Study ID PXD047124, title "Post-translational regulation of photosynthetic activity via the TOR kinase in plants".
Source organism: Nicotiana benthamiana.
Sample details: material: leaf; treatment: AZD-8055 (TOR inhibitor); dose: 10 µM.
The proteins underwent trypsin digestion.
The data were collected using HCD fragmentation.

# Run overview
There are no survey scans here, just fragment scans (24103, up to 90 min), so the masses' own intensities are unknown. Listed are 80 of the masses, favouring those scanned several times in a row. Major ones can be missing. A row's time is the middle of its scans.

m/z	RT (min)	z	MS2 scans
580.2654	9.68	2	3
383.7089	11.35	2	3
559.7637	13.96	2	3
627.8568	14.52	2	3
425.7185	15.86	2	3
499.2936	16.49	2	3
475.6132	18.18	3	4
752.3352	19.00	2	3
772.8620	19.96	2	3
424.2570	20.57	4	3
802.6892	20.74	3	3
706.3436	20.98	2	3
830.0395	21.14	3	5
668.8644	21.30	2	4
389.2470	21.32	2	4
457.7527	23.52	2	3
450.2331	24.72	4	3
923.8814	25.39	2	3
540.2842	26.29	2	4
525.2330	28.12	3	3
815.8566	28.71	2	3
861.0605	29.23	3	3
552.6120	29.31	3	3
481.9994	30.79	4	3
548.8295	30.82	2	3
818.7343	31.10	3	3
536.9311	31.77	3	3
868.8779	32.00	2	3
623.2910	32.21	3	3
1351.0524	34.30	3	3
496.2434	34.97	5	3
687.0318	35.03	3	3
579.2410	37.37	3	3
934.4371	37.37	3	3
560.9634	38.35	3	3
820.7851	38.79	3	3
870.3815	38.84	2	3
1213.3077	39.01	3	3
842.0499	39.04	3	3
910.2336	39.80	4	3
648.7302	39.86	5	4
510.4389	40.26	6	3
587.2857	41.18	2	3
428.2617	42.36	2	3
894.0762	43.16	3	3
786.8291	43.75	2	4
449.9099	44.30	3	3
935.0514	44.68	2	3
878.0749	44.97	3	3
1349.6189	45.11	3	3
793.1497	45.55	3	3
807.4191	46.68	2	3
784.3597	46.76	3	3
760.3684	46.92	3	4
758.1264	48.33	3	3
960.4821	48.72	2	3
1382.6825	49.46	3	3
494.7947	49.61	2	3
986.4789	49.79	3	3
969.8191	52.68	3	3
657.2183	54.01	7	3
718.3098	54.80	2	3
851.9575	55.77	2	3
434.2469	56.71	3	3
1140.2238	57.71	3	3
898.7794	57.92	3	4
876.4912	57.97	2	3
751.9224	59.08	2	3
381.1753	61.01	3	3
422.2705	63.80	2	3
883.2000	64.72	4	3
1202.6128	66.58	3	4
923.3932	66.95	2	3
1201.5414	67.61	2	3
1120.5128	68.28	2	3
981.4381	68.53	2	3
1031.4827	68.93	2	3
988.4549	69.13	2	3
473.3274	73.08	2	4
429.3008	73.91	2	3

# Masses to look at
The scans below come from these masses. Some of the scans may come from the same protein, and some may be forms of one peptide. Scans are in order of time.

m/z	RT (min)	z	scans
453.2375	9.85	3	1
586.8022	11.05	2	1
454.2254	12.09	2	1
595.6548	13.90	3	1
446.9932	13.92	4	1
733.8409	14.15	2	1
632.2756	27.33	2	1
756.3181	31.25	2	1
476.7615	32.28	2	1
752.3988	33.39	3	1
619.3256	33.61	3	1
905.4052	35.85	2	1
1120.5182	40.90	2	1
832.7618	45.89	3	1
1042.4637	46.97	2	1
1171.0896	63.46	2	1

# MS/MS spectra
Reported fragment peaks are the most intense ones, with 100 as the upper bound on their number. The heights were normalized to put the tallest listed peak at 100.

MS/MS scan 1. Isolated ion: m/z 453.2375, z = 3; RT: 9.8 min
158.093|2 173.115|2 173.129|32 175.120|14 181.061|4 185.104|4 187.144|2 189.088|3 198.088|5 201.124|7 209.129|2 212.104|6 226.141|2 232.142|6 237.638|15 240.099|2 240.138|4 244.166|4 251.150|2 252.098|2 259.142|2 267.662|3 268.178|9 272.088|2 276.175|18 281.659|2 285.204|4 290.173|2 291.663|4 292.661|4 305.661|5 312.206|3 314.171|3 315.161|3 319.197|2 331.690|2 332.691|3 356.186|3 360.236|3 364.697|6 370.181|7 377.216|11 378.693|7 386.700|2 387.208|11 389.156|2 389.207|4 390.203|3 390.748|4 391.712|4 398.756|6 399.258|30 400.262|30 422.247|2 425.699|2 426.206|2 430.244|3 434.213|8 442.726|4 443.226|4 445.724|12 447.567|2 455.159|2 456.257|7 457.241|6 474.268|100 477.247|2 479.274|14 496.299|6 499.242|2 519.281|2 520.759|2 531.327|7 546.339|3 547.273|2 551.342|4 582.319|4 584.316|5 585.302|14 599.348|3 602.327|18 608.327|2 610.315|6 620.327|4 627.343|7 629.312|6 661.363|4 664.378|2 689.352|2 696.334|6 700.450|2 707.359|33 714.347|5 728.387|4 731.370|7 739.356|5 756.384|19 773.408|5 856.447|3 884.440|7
Peak labels: 175.120 (y1), 377.216 (y3), 474.268 (y4), 237.638 (y4²⁺), 602.327 (y5), 731.370 (y6), 285.204 (b2), 496.299 (b4), 627.343 (b5), 314.171 (b5²⁺), 756.384 (b6), 378.693 (b6²⁺), 884.440 (b7), 442.726 (b7²⁺), 158.093 (y1-NH3), 259.142 (y2-NH3), 456.257 (y4-H2O), 457.241 (y4-NH3), 584.316 (y5-H2O), 585.302 (y5-NH3), 292.661 (y5-H2O²⁺), 714.347 (y6-NH3), 268.178 (b2-NH3), 479.274 (b4-NH3), 240.138 (b4-NH3²⁺), 610.315 (b5-NH3), 305.661 (b5-NH3²⁺), 739.356 (b6-NH3), 370.181 (b6-NH3²⁺), 434.213 (b7-NH3²⁺), 599.348 (a5), 728.387 (a6), 856.447 (a7), 447.567 (precursor-NH3³⁺), 212.104 (internal-PN), 499.242 (internal-RPNM), 443.226 (b7²⁺+i)
Possible identities:
1. KRPNMEQPTTR 99%

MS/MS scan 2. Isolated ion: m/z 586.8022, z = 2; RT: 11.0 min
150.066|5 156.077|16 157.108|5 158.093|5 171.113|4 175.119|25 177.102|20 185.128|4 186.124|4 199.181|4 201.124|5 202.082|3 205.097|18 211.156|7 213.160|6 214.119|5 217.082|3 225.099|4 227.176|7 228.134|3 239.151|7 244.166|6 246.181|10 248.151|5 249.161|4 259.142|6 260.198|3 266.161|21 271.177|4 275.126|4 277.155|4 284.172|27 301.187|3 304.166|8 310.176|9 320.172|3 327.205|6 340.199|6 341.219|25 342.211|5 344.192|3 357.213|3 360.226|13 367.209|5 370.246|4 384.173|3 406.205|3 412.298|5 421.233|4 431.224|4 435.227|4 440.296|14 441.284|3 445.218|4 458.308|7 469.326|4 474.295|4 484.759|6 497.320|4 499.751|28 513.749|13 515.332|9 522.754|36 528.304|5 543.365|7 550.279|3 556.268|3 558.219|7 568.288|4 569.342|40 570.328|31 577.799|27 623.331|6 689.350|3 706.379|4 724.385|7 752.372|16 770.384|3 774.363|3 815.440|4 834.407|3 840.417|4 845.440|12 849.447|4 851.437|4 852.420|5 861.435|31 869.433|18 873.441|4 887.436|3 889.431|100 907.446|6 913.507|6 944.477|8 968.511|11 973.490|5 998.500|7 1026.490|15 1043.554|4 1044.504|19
Peak labels: 284.172 (y2), 421.233 (y3), 550.279 (y4), 706.379 (y5), 869.433 (y6), 435.227 (y6²⁺), 968.511 (y7), 484.759 (y7²⁺), 205.097 (b2), 304.166 (b3), 623.331 (b5), 752.372 (b6), 889.431 (b7), 445.218 (b7²⁺), 1026.490 (b8), 513.749 (b8²⁺), 266.161 (y2-H2O), 689.350 (y5-NH3), 851.437 (y6-H2O), 852.420 (y6-NH3), 177.102 (a2), 861.435 (a7), 998.500 (a8), 577.799 (precursor-H2O²⁺)
Possible identities:
1. GFVYREHHK 99%

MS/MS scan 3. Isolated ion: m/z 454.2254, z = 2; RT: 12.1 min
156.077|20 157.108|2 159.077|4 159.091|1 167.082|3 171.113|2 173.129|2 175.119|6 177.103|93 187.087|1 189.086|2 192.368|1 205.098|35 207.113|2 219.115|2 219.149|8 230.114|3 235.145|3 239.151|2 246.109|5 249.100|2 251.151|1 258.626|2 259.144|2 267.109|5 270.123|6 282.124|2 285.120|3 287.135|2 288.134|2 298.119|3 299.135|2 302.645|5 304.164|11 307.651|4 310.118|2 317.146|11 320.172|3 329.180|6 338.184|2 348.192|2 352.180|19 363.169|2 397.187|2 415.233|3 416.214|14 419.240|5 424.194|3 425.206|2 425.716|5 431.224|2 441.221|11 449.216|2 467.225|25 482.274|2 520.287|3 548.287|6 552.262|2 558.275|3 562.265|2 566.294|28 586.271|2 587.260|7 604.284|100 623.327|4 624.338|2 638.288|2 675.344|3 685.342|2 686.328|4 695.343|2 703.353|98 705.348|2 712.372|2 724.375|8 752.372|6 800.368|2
Relative to scan 2, this peptide measures about 265.15 Da lighter. Recurring here: scan 2's b2, b3, b5 and b6. Moved by the same mass, divided by the ion's charge: that scan's y3 to 156.077 (y1 here), y4 to 285.120 (y2 here), y5 to 441.221 (y3 here), y6 to 604.284 (y4 here), y6²⁺ to 302.645 (y4²⁺ here).
Peak labels: 156.077 (y1), 285.120 (y2), 441.221 (y3), 604.284 (y4), 302.645 (y4²⁺), 703.353 (y5), 352.180 (y5²⁺), 425.716 (y6²⁺), 205.098 (b2), 304.164 (b3), 467.225 (b4), 623.327 (b5), 752.372 (b6), 267.109 (y2-H2O), 424.194 (y3-NH3), 586.271 (y4-H2O), 587.260 (y4-NH3), 685.342 (y5-H2O), 686.328 (y5-NH3), 187.087 (b2-H2O), 449.216 (b4-H2O), 177.103 (a2), 724.375 (a6), 320.172 (internal-YR), 419.240 (internal-VYR), 548.287 (internal-VYRE)
Possible identities:
1. GFVYREH 99%

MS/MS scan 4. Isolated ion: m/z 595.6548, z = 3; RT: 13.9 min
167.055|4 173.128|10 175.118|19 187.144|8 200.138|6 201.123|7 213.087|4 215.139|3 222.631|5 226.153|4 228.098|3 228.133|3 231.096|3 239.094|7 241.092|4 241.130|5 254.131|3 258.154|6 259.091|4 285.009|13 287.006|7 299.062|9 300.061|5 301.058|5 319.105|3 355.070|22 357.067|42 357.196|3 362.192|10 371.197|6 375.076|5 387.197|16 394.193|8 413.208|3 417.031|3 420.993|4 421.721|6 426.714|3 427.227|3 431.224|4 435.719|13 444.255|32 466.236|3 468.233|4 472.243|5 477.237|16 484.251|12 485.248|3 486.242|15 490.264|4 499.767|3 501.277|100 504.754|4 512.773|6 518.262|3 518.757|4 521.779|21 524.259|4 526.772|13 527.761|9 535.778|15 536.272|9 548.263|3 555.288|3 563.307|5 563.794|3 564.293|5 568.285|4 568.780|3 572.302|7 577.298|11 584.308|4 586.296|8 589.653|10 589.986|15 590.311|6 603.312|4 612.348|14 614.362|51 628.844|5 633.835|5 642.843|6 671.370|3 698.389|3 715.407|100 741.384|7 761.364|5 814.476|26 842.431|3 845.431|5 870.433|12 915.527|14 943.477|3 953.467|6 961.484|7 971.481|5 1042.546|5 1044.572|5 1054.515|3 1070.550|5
Peak labels: 175.118 (y1), 444.255 (y4), 222.631 (y4²⁺), 501.277 (y5), 614.362 (y6), 715.407 (y7), 814.476 (y8), 915.527 (y9), 1044.572 (y10), 258.154 (b2), 387.197 (b3), 484.251 (b4), 612.348 (b5), 741.384 (b6), 371.197 (b6²⁺), 870.433 (b7), 435.719 (b7²⁺), 971.481 (b8), 486.242 (b8²⁺), 1070.550 (b9), 535.778 (b9²⁺), 586.296 (b10²⁺), 642.843 (b11²⁺), 427.227 (y4-NH3), 698.389 (y7-NH3), 241.130 (b2-NH3), 466.236 (b4-H2O), 362.192 (b6-H2O²⁺), 426.714 (b7-H2O²⁺), 953.467 (b8-H2O), 477.237 (b8-H2O²⁺), 526.772 (b9-H2O²⁺), 577.298 (b10-H2O²⁺), 633.835 (b11-H2O²⁺), 842.431 (a7), 943.477 (a8), 1042.546 (a9), 589.653 (precursor-H2O³⁺), 589.986 (precursor-NH3³⁺), 173.128 (internal-TV-CO), 187.144 (internal-TL-CO), 201.123 (internal-TV), 213.087 (internal-ET-H2O), 215.139 (internal-TL), 226.153 (internal-PK), 231.096 (internal-ET), 259.091 (internal-EE)
Possible identities:
1. TREPKEETVTLGPATR 99%

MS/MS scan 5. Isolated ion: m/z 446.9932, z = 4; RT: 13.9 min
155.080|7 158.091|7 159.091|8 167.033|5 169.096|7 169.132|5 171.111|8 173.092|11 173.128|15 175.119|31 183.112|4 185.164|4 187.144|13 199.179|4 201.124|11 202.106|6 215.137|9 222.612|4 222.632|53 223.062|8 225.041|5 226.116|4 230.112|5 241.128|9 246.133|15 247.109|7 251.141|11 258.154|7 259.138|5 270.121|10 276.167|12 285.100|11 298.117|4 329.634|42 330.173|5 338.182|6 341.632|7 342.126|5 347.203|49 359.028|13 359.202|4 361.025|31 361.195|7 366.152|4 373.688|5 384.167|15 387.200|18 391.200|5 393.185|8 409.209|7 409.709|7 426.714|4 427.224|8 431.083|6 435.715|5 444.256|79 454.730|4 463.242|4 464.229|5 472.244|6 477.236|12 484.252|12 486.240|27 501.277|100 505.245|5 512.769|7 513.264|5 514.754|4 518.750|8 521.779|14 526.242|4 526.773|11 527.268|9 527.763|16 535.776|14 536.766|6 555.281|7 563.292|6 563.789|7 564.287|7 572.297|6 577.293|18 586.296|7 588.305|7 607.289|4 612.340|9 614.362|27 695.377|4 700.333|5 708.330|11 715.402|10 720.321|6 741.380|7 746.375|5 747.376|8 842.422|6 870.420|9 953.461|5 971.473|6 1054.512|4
Same neutral mass as scan 4, at another charge and at about the same time. Shared peaks include scan 4's b9²⁺, b10²⁺, y1, y4, y4²⁺, y5, y6 and y7.
Peak labels: 175.119 (y1), 276.167 (y2), 347.203 (y3), 444.256 (y4), 222.632 (y4²⁺), 501.277 (y5), 251.141 (y5²⁺), 614.362 (y6), 715.402 (y7), 258.154 (b2), 387.200 (b3), 484.252 (b4), 612.340 (b5), 741.380 (b6), 870.420 (b7), 435.715 (b7²⁺), 971.473 (b8), 486.240 (b8²⁺), 535.776 (b9²⁺), 586.296 (b10²⁺), 391.200 (b10³⁺), 158.091 (y1-NH3), 259.138 (y2-NH3), 330.173 (y3-NH3), 427.224 (y4-NH3), 241.128 (b2-NH3), 426.714 (b7-H2O²⁺), 953.461 (b8-H2O), 477.236 (b8-H2O²⁺), 526.773 (b9-H2O²⁺), 527.268 (b9-NH3²⁺), 577.293 (b10-H2O²⁺), 746.375 (b14-H2O²⁺), 359.202 (a3), 155.080 (internal-GP), 169.096 (internal-PA), 171.111 (internal-LG), 173.092 (internal-AT), 173.128 (internal-TV-CO), 183.112 (internal-TV-H2O), 187.144 (internal-TL-CO), 201.124 (internal-TV), 215.137 (internal-TL), 226.116 (internal-GPA)
Possible identities:
1. TREPKEETVTLGPATR 99%

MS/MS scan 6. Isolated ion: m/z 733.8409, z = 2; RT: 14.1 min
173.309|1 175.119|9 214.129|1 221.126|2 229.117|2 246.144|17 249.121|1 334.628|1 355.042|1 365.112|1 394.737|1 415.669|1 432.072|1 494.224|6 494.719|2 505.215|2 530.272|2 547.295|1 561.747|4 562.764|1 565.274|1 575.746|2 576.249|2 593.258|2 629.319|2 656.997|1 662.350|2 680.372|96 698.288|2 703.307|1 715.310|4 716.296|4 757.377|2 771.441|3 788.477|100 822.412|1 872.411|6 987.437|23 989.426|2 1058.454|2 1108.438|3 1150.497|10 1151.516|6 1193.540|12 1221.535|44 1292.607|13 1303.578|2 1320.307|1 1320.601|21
Peak labels: 246.144 (y2), 629.319 (b5), 757.377 (b6), 872.411 (b7), 987.437 (b8), 494.224 (b8²⁺), 1150.497 (b9), 575.746 (b9²⁺), 1221.535 (b10), 1320.601 (b11), 229.117 (y2-NH3), 1303.578 (b11-NH3), 1193.540 (a10), 1292.607 (a11), 576.249 (b9²⁺+i)
Possible identities:
1. ITREEQDDYAVQ 99%

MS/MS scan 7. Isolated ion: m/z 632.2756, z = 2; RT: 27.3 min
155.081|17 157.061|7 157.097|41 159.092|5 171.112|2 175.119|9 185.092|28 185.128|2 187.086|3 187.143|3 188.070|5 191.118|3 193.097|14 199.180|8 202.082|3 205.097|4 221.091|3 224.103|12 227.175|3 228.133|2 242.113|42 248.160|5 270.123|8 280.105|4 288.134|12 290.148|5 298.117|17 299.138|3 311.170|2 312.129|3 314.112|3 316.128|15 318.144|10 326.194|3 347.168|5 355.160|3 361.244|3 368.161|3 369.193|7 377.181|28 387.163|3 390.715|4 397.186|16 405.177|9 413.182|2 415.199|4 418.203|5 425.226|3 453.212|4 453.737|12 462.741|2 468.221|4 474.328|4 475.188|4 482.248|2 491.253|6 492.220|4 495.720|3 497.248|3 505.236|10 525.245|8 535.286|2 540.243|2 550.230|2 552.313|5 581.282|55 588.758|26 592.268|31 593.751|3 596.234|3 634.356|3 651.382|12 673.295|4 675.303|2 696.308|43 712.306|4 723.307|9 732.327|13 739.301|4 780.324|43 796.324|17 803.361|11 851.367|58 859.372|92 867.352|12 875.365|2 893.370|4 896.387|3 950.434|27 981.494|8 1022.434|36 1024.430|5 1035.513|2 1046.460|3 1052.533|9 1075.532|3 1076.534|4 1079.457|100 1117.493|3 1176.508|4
Peak labels: 205.097 (y1), 368.161 (y2), 581.282 (y4), 696.308 (y5), 859.372 (y6), 1022.434 (y7), 1079.457 (y8), 1176.508 (y9), 588.758 (y9²⁺), 185.092 (b2), 242.113 (b3), 405.177 (b4), 896.387 (b8), 187.086 (y1-H2O), 224.103 (b3-H2O), 387.163 (b4-H2O), 550.230 (b5-H2O), 157.097 (a2), 377.181 (a4), 155.081 (internal-PG), 193.097 (internal-GY-CO), 221.091 (internal-GY), 318.144 (internal-PGY), 492.220 (internal-YDGR), 596.234 (internal-PGYYD), 159.092 (imm W)
Possible identities:
1. SPGYYDGRYW 99%

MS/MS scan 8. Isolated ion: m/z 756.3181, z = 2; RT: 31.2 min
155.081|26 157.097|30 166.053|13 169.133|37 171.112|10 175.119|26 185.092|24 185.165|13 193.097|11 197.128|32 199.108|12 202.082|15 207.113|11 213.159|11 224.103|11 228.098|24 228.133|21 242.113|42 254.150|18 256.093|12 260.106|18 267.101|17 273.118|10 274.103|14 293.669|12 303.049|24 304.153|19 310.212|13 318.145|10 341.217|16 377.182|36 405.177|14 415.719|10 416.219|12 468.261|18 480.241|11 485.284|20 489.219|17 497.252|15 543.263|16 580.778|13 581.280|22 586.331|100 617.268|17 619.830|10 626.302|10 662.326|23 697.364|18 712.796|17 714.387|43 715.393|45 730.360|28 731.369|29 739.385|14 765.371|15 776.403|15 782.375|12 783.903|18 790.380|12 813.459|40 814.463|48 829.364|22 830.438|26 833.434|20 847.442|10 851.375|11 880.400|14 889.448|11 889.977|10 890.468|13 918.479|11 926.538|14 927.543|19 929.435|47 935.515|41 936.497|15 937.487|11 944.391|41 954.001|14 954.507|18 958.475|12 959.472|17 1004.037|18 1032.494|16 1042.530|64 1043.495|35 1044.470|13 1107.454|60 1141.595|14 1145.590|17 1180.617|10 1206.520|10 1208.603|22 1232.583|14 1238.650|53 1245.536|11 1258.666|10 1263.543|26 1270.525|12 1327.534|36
Relative to scan 7, this peptide measures about 248.08 Da heavier. The peaks in common include scan 7's b2, b3 and b4. Shifted by that mass: scan 7's y4 to 829.364 (y6 here), y5 to 944.391 (y7 here), y6 to 1107.454 (y8 here), y7 to 1270.525 (y9 here), y8 to 1327.534 (y10 here).
Peak labels: 166.053 (y1), 267.101 (y2), 829.364 (y6), 944.391 (y7), 1107.454 (y8), 1270.525 (y9), 1327.534 (y10), 712.796 (y11²⁺), 185.092 (b2), 242.113 (b3), 405.177 (b4), 1245.536 (b10), 765.371 (y6-CH4SO), 1206.520 (y9-CH4SO), 1263.543 (y10-CH4SO), 224.103 (b3-H2O), 157.097 (a2), 377.182 (a4)
Possible identities:
1. SPGYYDGRYWTM[Oxidation] 99%

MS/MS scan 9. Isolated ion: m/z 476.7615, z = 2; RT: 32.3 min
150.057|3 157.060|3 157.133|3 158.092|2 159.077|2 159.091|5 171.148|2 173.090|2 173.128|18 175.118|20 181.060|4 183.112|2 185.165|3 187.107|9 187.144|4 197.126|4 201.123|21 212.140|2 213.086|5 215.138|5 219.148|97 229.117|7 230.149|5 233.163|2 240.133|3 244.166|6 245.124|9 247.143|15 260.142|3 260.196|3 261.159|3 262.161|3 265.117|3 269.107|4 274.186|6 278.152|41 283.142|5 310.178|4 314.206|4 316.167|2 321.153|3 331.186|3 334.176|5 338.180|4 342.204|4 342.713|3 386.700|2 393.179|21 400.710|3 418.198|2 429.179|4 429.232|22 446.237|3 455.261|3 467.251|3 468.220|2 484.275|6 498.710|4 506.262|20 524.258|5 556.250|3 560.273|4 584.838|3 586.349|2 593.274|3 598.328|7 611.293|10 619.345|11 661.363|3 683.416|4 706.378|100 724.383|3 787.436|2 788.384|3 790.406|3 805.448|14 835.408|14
Peak labels: 278.152 (y2), 393.179 (y3), 506.262 (y4), 619.345 (y5), 310.178 (y5²⁺), 706.378 (y6), 805.448 (y7), 247.143 (b2), 334.176 (b3), 260.142 (y2-H2O), 245.124 (y4-NH3²⁺), 787.436 (y7-H2O), 316.167 (b3-H2O), 219.148 (a2), 173.128 (internal-SL-CO), 183.112 (internal-SL-H2O), 187.107 (internal-VS), 201.123 (internal-SL), 229.117 (internal-LD), 314.206 (internal-SLL), 342.204 (internal-LLD), 429.232 (internal-SLLD)
Possible identities:
1. FVSLLDMK 99%

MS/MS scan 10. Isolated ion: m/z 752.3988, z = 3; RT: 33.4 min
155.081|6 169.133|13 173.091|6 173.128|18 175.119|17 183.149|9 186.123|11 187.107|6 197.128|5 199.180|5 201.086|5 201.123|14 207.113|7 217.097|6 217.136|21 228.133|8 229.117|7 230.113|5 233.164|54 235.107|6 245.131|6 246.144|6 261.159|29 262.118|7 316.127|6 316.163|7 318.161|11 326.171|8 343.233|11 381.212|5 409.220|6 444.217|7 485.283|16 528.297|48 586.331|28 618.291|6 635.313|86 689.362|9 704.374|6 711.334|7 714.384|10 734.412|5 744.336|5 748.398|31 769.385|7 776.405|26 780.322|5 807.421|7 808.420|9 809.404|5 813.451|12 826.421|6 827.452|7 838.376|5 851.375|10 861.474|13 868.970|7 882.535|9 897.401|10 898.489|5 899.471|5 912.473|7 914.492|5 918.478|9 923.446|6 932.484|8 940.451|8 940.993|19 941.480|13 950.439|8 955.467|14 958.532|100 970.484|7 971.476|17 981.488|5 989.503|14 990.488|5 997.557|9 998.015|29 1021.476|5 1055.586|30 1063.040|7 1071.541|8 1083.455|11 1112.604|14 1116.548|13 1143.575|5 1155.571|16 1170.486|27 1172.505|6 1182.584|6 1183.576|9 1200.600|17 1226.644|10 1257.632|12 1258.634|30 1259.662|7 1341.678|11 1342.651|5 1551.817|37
Peak labels: 175.119 (y1), 409.220 (y3), 635.313 (y5), 318.161 (y5²⁺), 748.398 (y6), 861.474 (y7), 958.532 (y8), 1055.586 (y9), 528.297 (y9²⁺), 1112.604 (y10), 1226.644 (y11), 1341.678 (y12), 1551.817 (y14), 776.405 (y14²⁺), 868.970 (y16²⁺), 912.473 (y17²⁺), 940.993 (y18²⁺), 998.015 (y19²⁺), 1071.541 (y20²⁺), 261.159 (b2), 704.374 (b7), 1143.575 (b11), 1200.600 (b12), 618.291 (y5-NH3), 932.484 (y18-NH3²⁺), 989.503 (y19-NH3²⁺), 1063.040 (y20-NH3²⁺), 1182.584 (b12-H2O), 1183.576 (b12-NH3), 233.164 (a2), 155.081 (internal-GP), 173.091 (internal-EA-CO), 186.123 (internal-GK), 201.086 (internal-EA), 201.123 (internal-ID-CO), 207.113 (internal-AY-CO), 229.117 (internal-ID), 235.107 (internal-AY), 262.118 (internal-FN), 326.171 (internal-PID)
Possible identities:
1. IFNGSGKPIDNGPPILPEAYR 99%

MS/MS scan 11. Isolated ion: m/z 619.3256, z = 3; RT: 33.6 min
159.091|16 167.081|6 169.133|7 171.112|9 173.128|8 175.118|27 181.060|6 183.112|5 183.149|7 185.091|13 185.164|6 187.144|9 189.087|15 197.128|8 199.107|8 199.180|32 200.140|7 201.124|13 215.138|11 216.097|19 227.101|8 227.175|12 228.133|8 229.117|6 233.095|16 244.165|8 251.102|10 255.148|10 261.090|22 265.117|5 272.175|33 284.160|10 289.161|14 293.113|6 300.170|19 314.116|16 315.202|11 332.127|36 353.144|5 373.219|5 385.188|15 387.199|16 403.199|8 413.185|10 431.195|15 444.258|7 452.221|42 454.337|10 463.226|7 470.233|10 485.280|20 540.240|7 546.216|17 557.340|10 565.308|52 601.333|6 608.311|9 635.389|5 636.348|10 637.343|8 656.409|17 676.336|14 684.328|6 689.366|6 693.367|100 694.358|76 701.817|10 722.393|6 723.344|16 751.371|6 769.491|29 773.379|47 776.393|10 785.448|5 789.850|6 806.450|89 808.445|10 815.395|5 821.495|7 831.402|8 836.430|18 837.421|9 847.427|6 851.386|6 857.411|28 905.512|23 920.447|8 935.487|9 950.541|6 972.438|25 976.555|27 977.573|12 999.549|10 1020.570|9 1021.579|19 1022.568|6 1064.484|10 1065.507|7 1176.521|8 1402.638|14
Peak labels: 175.118 (y1), 289.161 (y2), 452.221 (y3), 565.308 (y4), 694.358 (y5), 857.411 (y6), 972.438 (y7), 1176.521 (y9), 1402.638 (y11), 701.817 (y11²⁺), 815.395 (y13²⁺), 227.175 (b2), 454.337 (b4), 999.549 (b9), 676.336 (y5-H2O), 169.133 (b3-H2O²⁺), 199.180 (a2), 546.216 (internal-PEGFD)
Possible identities:
1. IIKVPEGFDYELYNR 99%

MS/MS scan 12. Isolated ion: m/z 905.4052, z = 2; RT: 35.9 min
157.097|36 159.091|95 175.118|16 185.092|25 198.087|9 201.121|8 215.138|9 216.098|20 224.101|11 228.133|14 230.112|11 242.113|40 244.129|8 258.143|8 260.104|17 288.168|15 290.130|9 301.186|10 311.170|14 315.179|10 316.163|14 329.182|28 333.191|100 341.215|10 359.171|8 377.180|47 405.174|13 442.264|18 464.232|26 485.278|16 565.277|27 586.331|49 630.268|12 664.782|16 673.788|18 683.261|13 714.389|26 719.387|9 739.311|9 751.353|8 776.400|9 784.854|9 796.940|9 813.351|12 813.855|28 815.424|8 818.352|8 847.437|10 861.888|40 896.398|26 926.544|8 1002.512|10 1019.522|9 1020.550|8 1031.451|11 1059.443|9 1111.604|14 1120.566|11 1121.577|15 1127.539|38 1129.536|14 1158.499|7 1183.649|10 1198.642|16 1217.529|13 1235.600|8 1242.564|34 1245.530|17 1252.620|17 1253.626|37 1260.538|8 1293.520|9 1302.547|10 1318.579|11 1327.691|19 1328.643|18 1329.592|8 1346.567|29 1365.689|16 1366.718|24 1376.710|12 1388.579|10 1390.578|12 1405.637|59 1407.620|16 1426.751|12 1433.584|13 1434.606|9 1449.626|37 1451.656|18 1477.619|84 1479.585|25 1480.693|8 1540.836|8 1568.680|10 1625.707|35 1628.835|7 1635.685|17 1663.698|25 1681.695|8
Compared with scan 7, the neutral mass is about 546.26 Da heavier. The peaks in common include scan 7's b2, b3, b4 and b8. Moved by the same mass: that scan's y1 to 751.353 (y5 here), y4 to 1127.539 (y8 here), y5 to 1242.564 (y9 here), y6 to 1405.637 (y10 here), y7 to 1568.680 (y11 here).
Peak labels: 333.191 (y2), 464.232 (y3), 565.277 (y4), 751.353 (y5), 1127.539 (y8), 1242.564 (y9), 1405.637 (y10), 1568.680 (y11), 784.854 (y11²⁺), 1625.707 (y12), 813.351 (y12²⁺), 861.888 (y13²⁺), 185.092 (b2), 242.113 (b3), 405.174 (b4), 683.261 (b6), 896.398 (b8), 1059.443 (b9), 1245.530 (b10), 1346.567 (b11), 673.788 (b11²⁺), 1477.619 (b12), 739.311 (b12²⁺), 1663.698 (b13), 315.179 (y2-H2O), 316.163 (y2-NH3), 224.101 (b3-H2O), 664.782 (b11-H2O²⁺), 157.097 (a2), 377.180 (a4), 1031.451 (a9), 1217.529 (a10), 1318.579 (a11), 1449.626 (a12), 159.091 (imm W)
Possible identities:
1. SPGYYDGRYWTMWK 99%

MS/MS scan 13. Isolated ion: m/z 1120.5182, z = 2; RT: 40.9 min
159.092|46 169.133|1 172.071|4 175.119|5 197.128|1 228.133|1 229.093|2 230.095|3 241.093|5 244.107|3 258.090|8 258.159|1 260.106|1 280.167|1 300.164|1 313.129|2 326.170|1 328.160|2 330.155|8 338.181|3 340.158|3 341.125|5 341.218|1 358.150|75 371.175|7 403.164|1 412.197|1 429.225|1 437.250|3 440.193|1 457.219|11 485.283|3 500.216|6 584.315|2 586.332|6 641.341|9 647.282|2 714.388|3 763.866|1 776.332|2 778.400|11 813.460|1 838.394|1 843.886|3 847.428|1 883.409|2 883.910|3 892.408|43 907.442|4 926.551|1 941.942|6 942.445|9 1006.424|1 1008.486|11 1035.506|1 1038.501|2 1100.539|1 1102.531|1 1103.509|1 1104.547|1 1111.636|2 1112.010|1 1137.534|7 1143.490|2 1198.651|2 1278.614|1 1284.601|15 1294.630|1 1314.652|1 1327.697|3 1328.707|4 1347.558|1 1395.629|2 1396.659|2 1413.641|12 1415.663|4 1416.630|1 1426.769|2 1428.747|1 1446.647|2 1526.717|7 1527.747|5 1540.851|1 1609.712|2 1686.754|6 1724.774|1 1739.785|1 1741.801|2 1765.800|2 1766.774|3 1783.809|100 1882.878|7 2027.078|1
Peak labels: 175.119 (y1), 338.181 (y2), 437.250 (y3), 584.315 (y4), 641.341 (y5), 778.400 (y6), 907.442 (y7), 1008.486 (y8), 1137.534 (y9), 1284.601 (y10), 1413.641 (y11), 1526.717 (y12), 763.866 (y12²⁺), 1686.754 (y13), 843.886 (y13²⁺), 1783.809 (y14), 892.408 (y14²⁺), 1882.878 (y15), 941.942 (y15²⁺), 172.071 (b2), 358.150 (b3), 457.219 (b4), 1395.629 (y11-H2O), 1765.800 (y14-H2O), 1766.774 (y14-NH3), 883.409 (y14-H2O²⁺), 341.125 (b3-NH3), 440.193 (b4-NH3), 330.155 (a3), 429.225 (a4), 1112.010 (precursor-NH3²⁺), 169.133 (internal-VP-CO), 197.128 (internal-VP), 230.095 (internal-PC[Carbamidomethyl]-CO), 244.107 (internal-GW), 258.090 (internal-PC[Carbamidomethyl]), 371.175 (internal-PC[Carbamidomethyl]L), 403.164 (internal-C[Carbamidomethyl]LE), 500.216 (internal-PC[Carbamidomethyl]LE), 647.282 (internal-PC[Carbamidomethyl]LEF), 776.332 (internal-PC[Carbamidomethyl]LEFE), 159.092 (imm W), 883.910 (y14-H2O²⁺+i), 942.445 (y15²⁺+i)
Possible identities:
1. NGWVPC[Carbamidomethyl]LEFETEHGFVYR 99%

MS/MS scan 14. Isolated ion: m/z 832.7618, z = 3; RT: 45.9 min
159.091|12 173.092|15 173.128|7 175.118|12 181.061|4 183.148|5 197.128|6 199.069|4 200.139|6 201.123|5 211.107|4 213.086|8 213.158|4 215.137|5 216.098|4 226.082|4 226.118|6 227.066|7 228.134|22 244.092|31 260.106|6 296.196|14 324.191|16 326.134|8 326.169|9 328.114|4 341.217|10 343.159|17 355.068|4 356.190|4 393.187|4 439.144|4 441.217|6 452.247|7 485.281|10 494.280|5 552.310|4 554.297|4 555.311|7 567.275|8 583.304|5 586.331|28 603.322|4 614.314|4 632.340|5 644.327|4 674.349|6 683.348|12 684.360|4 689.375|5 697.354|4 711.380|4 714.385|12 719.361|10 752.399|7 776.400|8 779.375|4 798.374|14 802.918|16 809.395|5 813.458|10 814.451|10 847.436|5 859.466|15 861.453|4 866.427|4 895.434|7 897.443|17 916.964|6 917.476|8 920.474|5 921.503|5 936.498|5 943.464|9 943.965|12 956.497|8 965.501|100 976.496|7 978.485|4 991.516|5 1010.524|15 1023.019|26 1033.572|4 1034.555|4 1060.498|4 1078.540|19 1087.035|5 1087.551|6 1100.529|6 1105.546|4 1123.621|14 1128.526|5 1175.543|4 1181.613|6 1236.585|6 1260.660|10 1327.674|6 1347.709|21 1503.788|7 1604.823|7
Peak labels: 175.118 (y1), 441.217 (y3), 554.297 (y4), 683.348 (y5), 798.374 (y6), 897.443 (y7), 1010.524 (y8), 1123.621 (y9), 1260.660 (y10), 1347.709 (y11), 674.349 (y11²⁺), 1503.788 (y13), 752.399 (y13²⁺), 1604.823 (y14), 802.918 (y14²⁺), 859.466 (y15²⁺), 916.964 (y16²⁺), 965.501 (y17²⁺), 1023.019 (y18²⁺), 1087.035 (y19²⁺), 324.191 (b3), 452.247 (b4), 567.275 (b5), 956.497 (y17-H2O²⁺), 1078.540 (y19-NH3²⁺), 197.128 (a2), 296.196 (a3), 200.139 (internal-VQ-CO), 213.086 (internal-DP), 213.158 (internal-LV), 215.137 (internal-LT), 216.098 (internal-QD-CO), 228.134 (internal-VQ), 244.092 (internal-QD), 326.169 (internal-PDL), 328.114 (internal-DPD), 341.217 (internal-LVQ), 343.159 (internal-VQD), 583.304 (internal-PDLTGV)
Possible identities:
1. [Gln->pyro-Glu]-QLVQDPDLTGVSHLLVDEIHER 99%

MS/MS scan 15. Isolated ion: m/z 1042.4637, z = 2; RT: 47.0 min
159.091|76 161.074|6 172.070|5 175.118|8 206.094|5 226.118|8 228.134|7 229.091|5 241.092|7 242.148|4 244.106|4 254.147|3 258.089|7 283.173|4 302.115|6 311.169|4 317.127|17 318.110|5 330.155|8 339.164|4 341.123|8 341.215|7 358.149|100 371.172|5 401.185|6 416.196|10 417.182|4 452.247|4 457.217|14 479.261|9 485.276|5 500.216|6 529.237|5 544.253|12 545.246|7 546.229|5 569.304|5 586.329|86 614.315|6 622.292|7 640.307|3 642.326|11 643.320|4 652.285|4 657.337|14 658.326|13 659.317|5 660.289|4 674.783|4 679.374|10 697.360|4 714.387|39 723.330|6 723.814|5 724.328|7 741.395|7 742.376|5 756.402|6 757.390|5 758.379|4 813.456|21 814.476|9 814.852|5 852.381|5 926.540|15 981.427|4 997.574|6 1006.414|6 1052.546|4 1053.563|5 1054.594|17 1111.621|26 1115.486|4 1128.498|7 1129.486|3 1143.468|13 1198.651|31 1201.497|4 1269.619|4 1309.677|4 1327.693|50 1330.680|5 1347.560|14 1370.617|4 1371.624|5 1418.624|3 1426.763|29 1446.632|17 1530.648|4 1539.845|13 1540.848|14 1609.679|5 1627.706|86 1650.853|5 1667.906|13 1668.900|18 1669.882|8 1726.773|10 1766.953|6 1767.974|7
Compared with scan 13, the neutral mass is about 156.11 Da lighter. Shared peaks include scan 13's b2, b3 and b4. Moved by the same mass: that scan's y6 to 622.292 (y5 here), y8 to 852.381 (y7 here), y9 to 981.427 (y8 here), y10 to 1128.498 (y9 here), y12 to 1370.617 (y11 here).
Peak labels: 622.292 (y5), 852.381 (y7), 981.427 (y8), 1128.498 (y9), 1370.617 (y11), 1530.648 (y12), 1627.706 (y13), 1726.773 (y14), 172.070 (b2), 358.149 (b3), 457.217 (b4), 1609.679 (y13-H2O), 341.123 (b3-NH3), 330.155 (a3), 371.172 (internal-PC[Carbamidomethyl]L), 500.216 (internal-PC[Carbamidomethyl]LE), 159.091 (imm W), 1371.624 (y11+i)
Possible identities:
1. NGWVPC[Carbamidomethyl]LEFETEHGFVY 99%

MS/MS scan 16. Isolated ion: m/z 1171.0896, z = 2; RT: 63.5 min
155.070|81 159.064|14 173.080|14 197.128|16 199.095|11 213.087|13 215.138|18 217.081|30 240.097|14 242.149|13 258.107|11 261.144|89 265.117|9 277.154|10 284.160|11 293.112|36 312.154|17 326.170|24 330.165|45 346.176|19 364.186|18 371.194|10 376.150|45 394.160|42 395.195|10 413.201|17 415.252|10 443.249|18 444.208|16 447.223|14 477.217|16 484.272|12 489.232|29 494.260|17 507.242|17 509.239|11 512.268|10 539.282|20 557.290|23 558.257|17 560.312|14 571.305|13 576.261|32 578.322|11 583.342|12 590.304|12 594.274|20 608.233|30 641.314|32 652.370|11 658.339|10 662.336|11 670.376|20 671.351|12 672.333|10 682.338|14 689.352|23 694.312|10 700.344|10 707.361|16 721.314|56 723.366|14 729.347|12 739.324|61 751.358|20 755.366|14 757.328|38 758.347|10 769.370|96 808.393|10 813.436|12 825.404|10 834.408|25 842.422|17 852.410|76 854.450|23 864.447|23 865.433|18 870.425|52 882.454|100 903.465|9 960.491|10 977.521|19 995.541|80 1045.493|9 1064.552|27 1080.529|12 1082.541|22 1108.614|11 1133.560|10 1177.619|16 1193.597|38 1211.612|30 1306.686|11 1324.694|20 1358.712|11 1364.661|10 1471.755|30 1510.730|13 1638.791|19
Peak labels: 261.144 (y2), 477.217 (y4), 590.304 (y5), 960.491 (y8), 1471.755 (y13), 293.112 (b2), 394.160 (b3), 507.242 (b4), 594.274 (b5), 757.328 (b6), 870.425 (b7), 1510.730 (b13), 1638.791 (b14), 813.436 (y7-H2O), 376.150 (b3-H2O), 489.232 (b4-H2O), 576.261 (b5-H2O), 739.324 (b6-H2O), 852.410 (b7-H2O), 265.117 (a2), 729.347 (a6), 842.422 (a7), 312.154 (internal-LSE-H2O), 326.170 (internal-LPD), 330.165 (internal-LSE), 346.176 (internal-LSY-H2O), 364.186 (internal-LSY), 371.194 (internal-EQL), 413.201 (internal-PDLS), 443.249 (internal-LLSE), 444.208 (internal-SVEQ), 484.272 (internal-EQLL), 512.268 (internal-PDLSV), 641.314 (internal-PDLSVE)
Possible identities:
1. YETLSYLPDLSVEQLLSEIE 99%

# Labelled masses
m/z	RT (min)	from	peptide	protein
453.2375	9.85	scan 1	KRPNMEQPTTR	Selenoprotein H-like (A0A1U7VX18)
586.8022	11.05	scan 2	GFVYREHHK	rbcS
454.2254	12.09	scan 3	GFVYREH	rbcS
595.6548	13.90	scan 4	TREPKEETVTLGPATR	40S ribosomal protein S14-2 (A0A1U7X6S8)
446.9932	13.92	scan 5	TREPKEETVTLGPATR	40S ribosomal protein S14-2 (A0A1U7X6S8)
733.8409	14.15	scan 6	ITREEQDDYAVQ	Acetyl-CoA acetyltransferase, cytosolic 1-like (A0A1U7UU15)
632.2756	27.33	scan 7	SPGYYDGRYW	rbcS (or a close relative)
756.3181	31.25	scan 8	SPGYYDGRYWTM[Oxidation]	rbcS (or a close relative)
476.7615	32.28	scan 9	FVSLLDMK	Selenoprotein H-like (A0A1U7VX18)
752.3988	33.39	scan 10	IFNGSGKPIDNGPPILPEAYR	Vacuolar proton pump subunit B (A0A1U7WY29)
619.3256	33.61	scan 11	IIKVPEGFDYELYNR	UDP-arabinopyranose mutase (A0A1U7XZ24)
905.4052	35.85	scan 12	SPGYYDGRYWTMWK	rbcS (or a close relative)
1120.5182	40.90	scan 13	NGWVPC[Carbamidomethyl]LEFETEHGFVYR	rbcS (or a close relative)
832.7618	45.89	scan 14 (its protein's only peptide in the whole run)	[Gln->pyro-Glu]-QLVQDPDLTGVSHLLVDEIHER	RNA helicase (A0A1U7WAQ9) (rests on one peptide)
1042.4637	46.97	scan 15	NGWVPC[Carbamidomethyl]LEFETEHGFVY	rbcS (or a close relative)
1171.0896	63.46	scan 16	YETLSYLPDLSVEQLLSEIE	rbcS

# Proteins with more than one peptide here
- Scans 1 and 9: 2 peptides of Selenoprotein H-like (LOC104218180, A0A1U7VX18, Nicotiana sylvestris). These scans cover residues 5-15 and 120-127 of its 153 residues.
- Scans 2, 3, 7, 8, 12, 13, 15 and 16: 8 peptides of Ribulose bisphosphate carboxylase small subunit, chloroplastic (rbcS, A0A0S4IJL0, Nicotiana benthamiana). These scans cover residues 69-88 and 93-128 of its 180 residues. 5 of the peptides could also come from a close relative.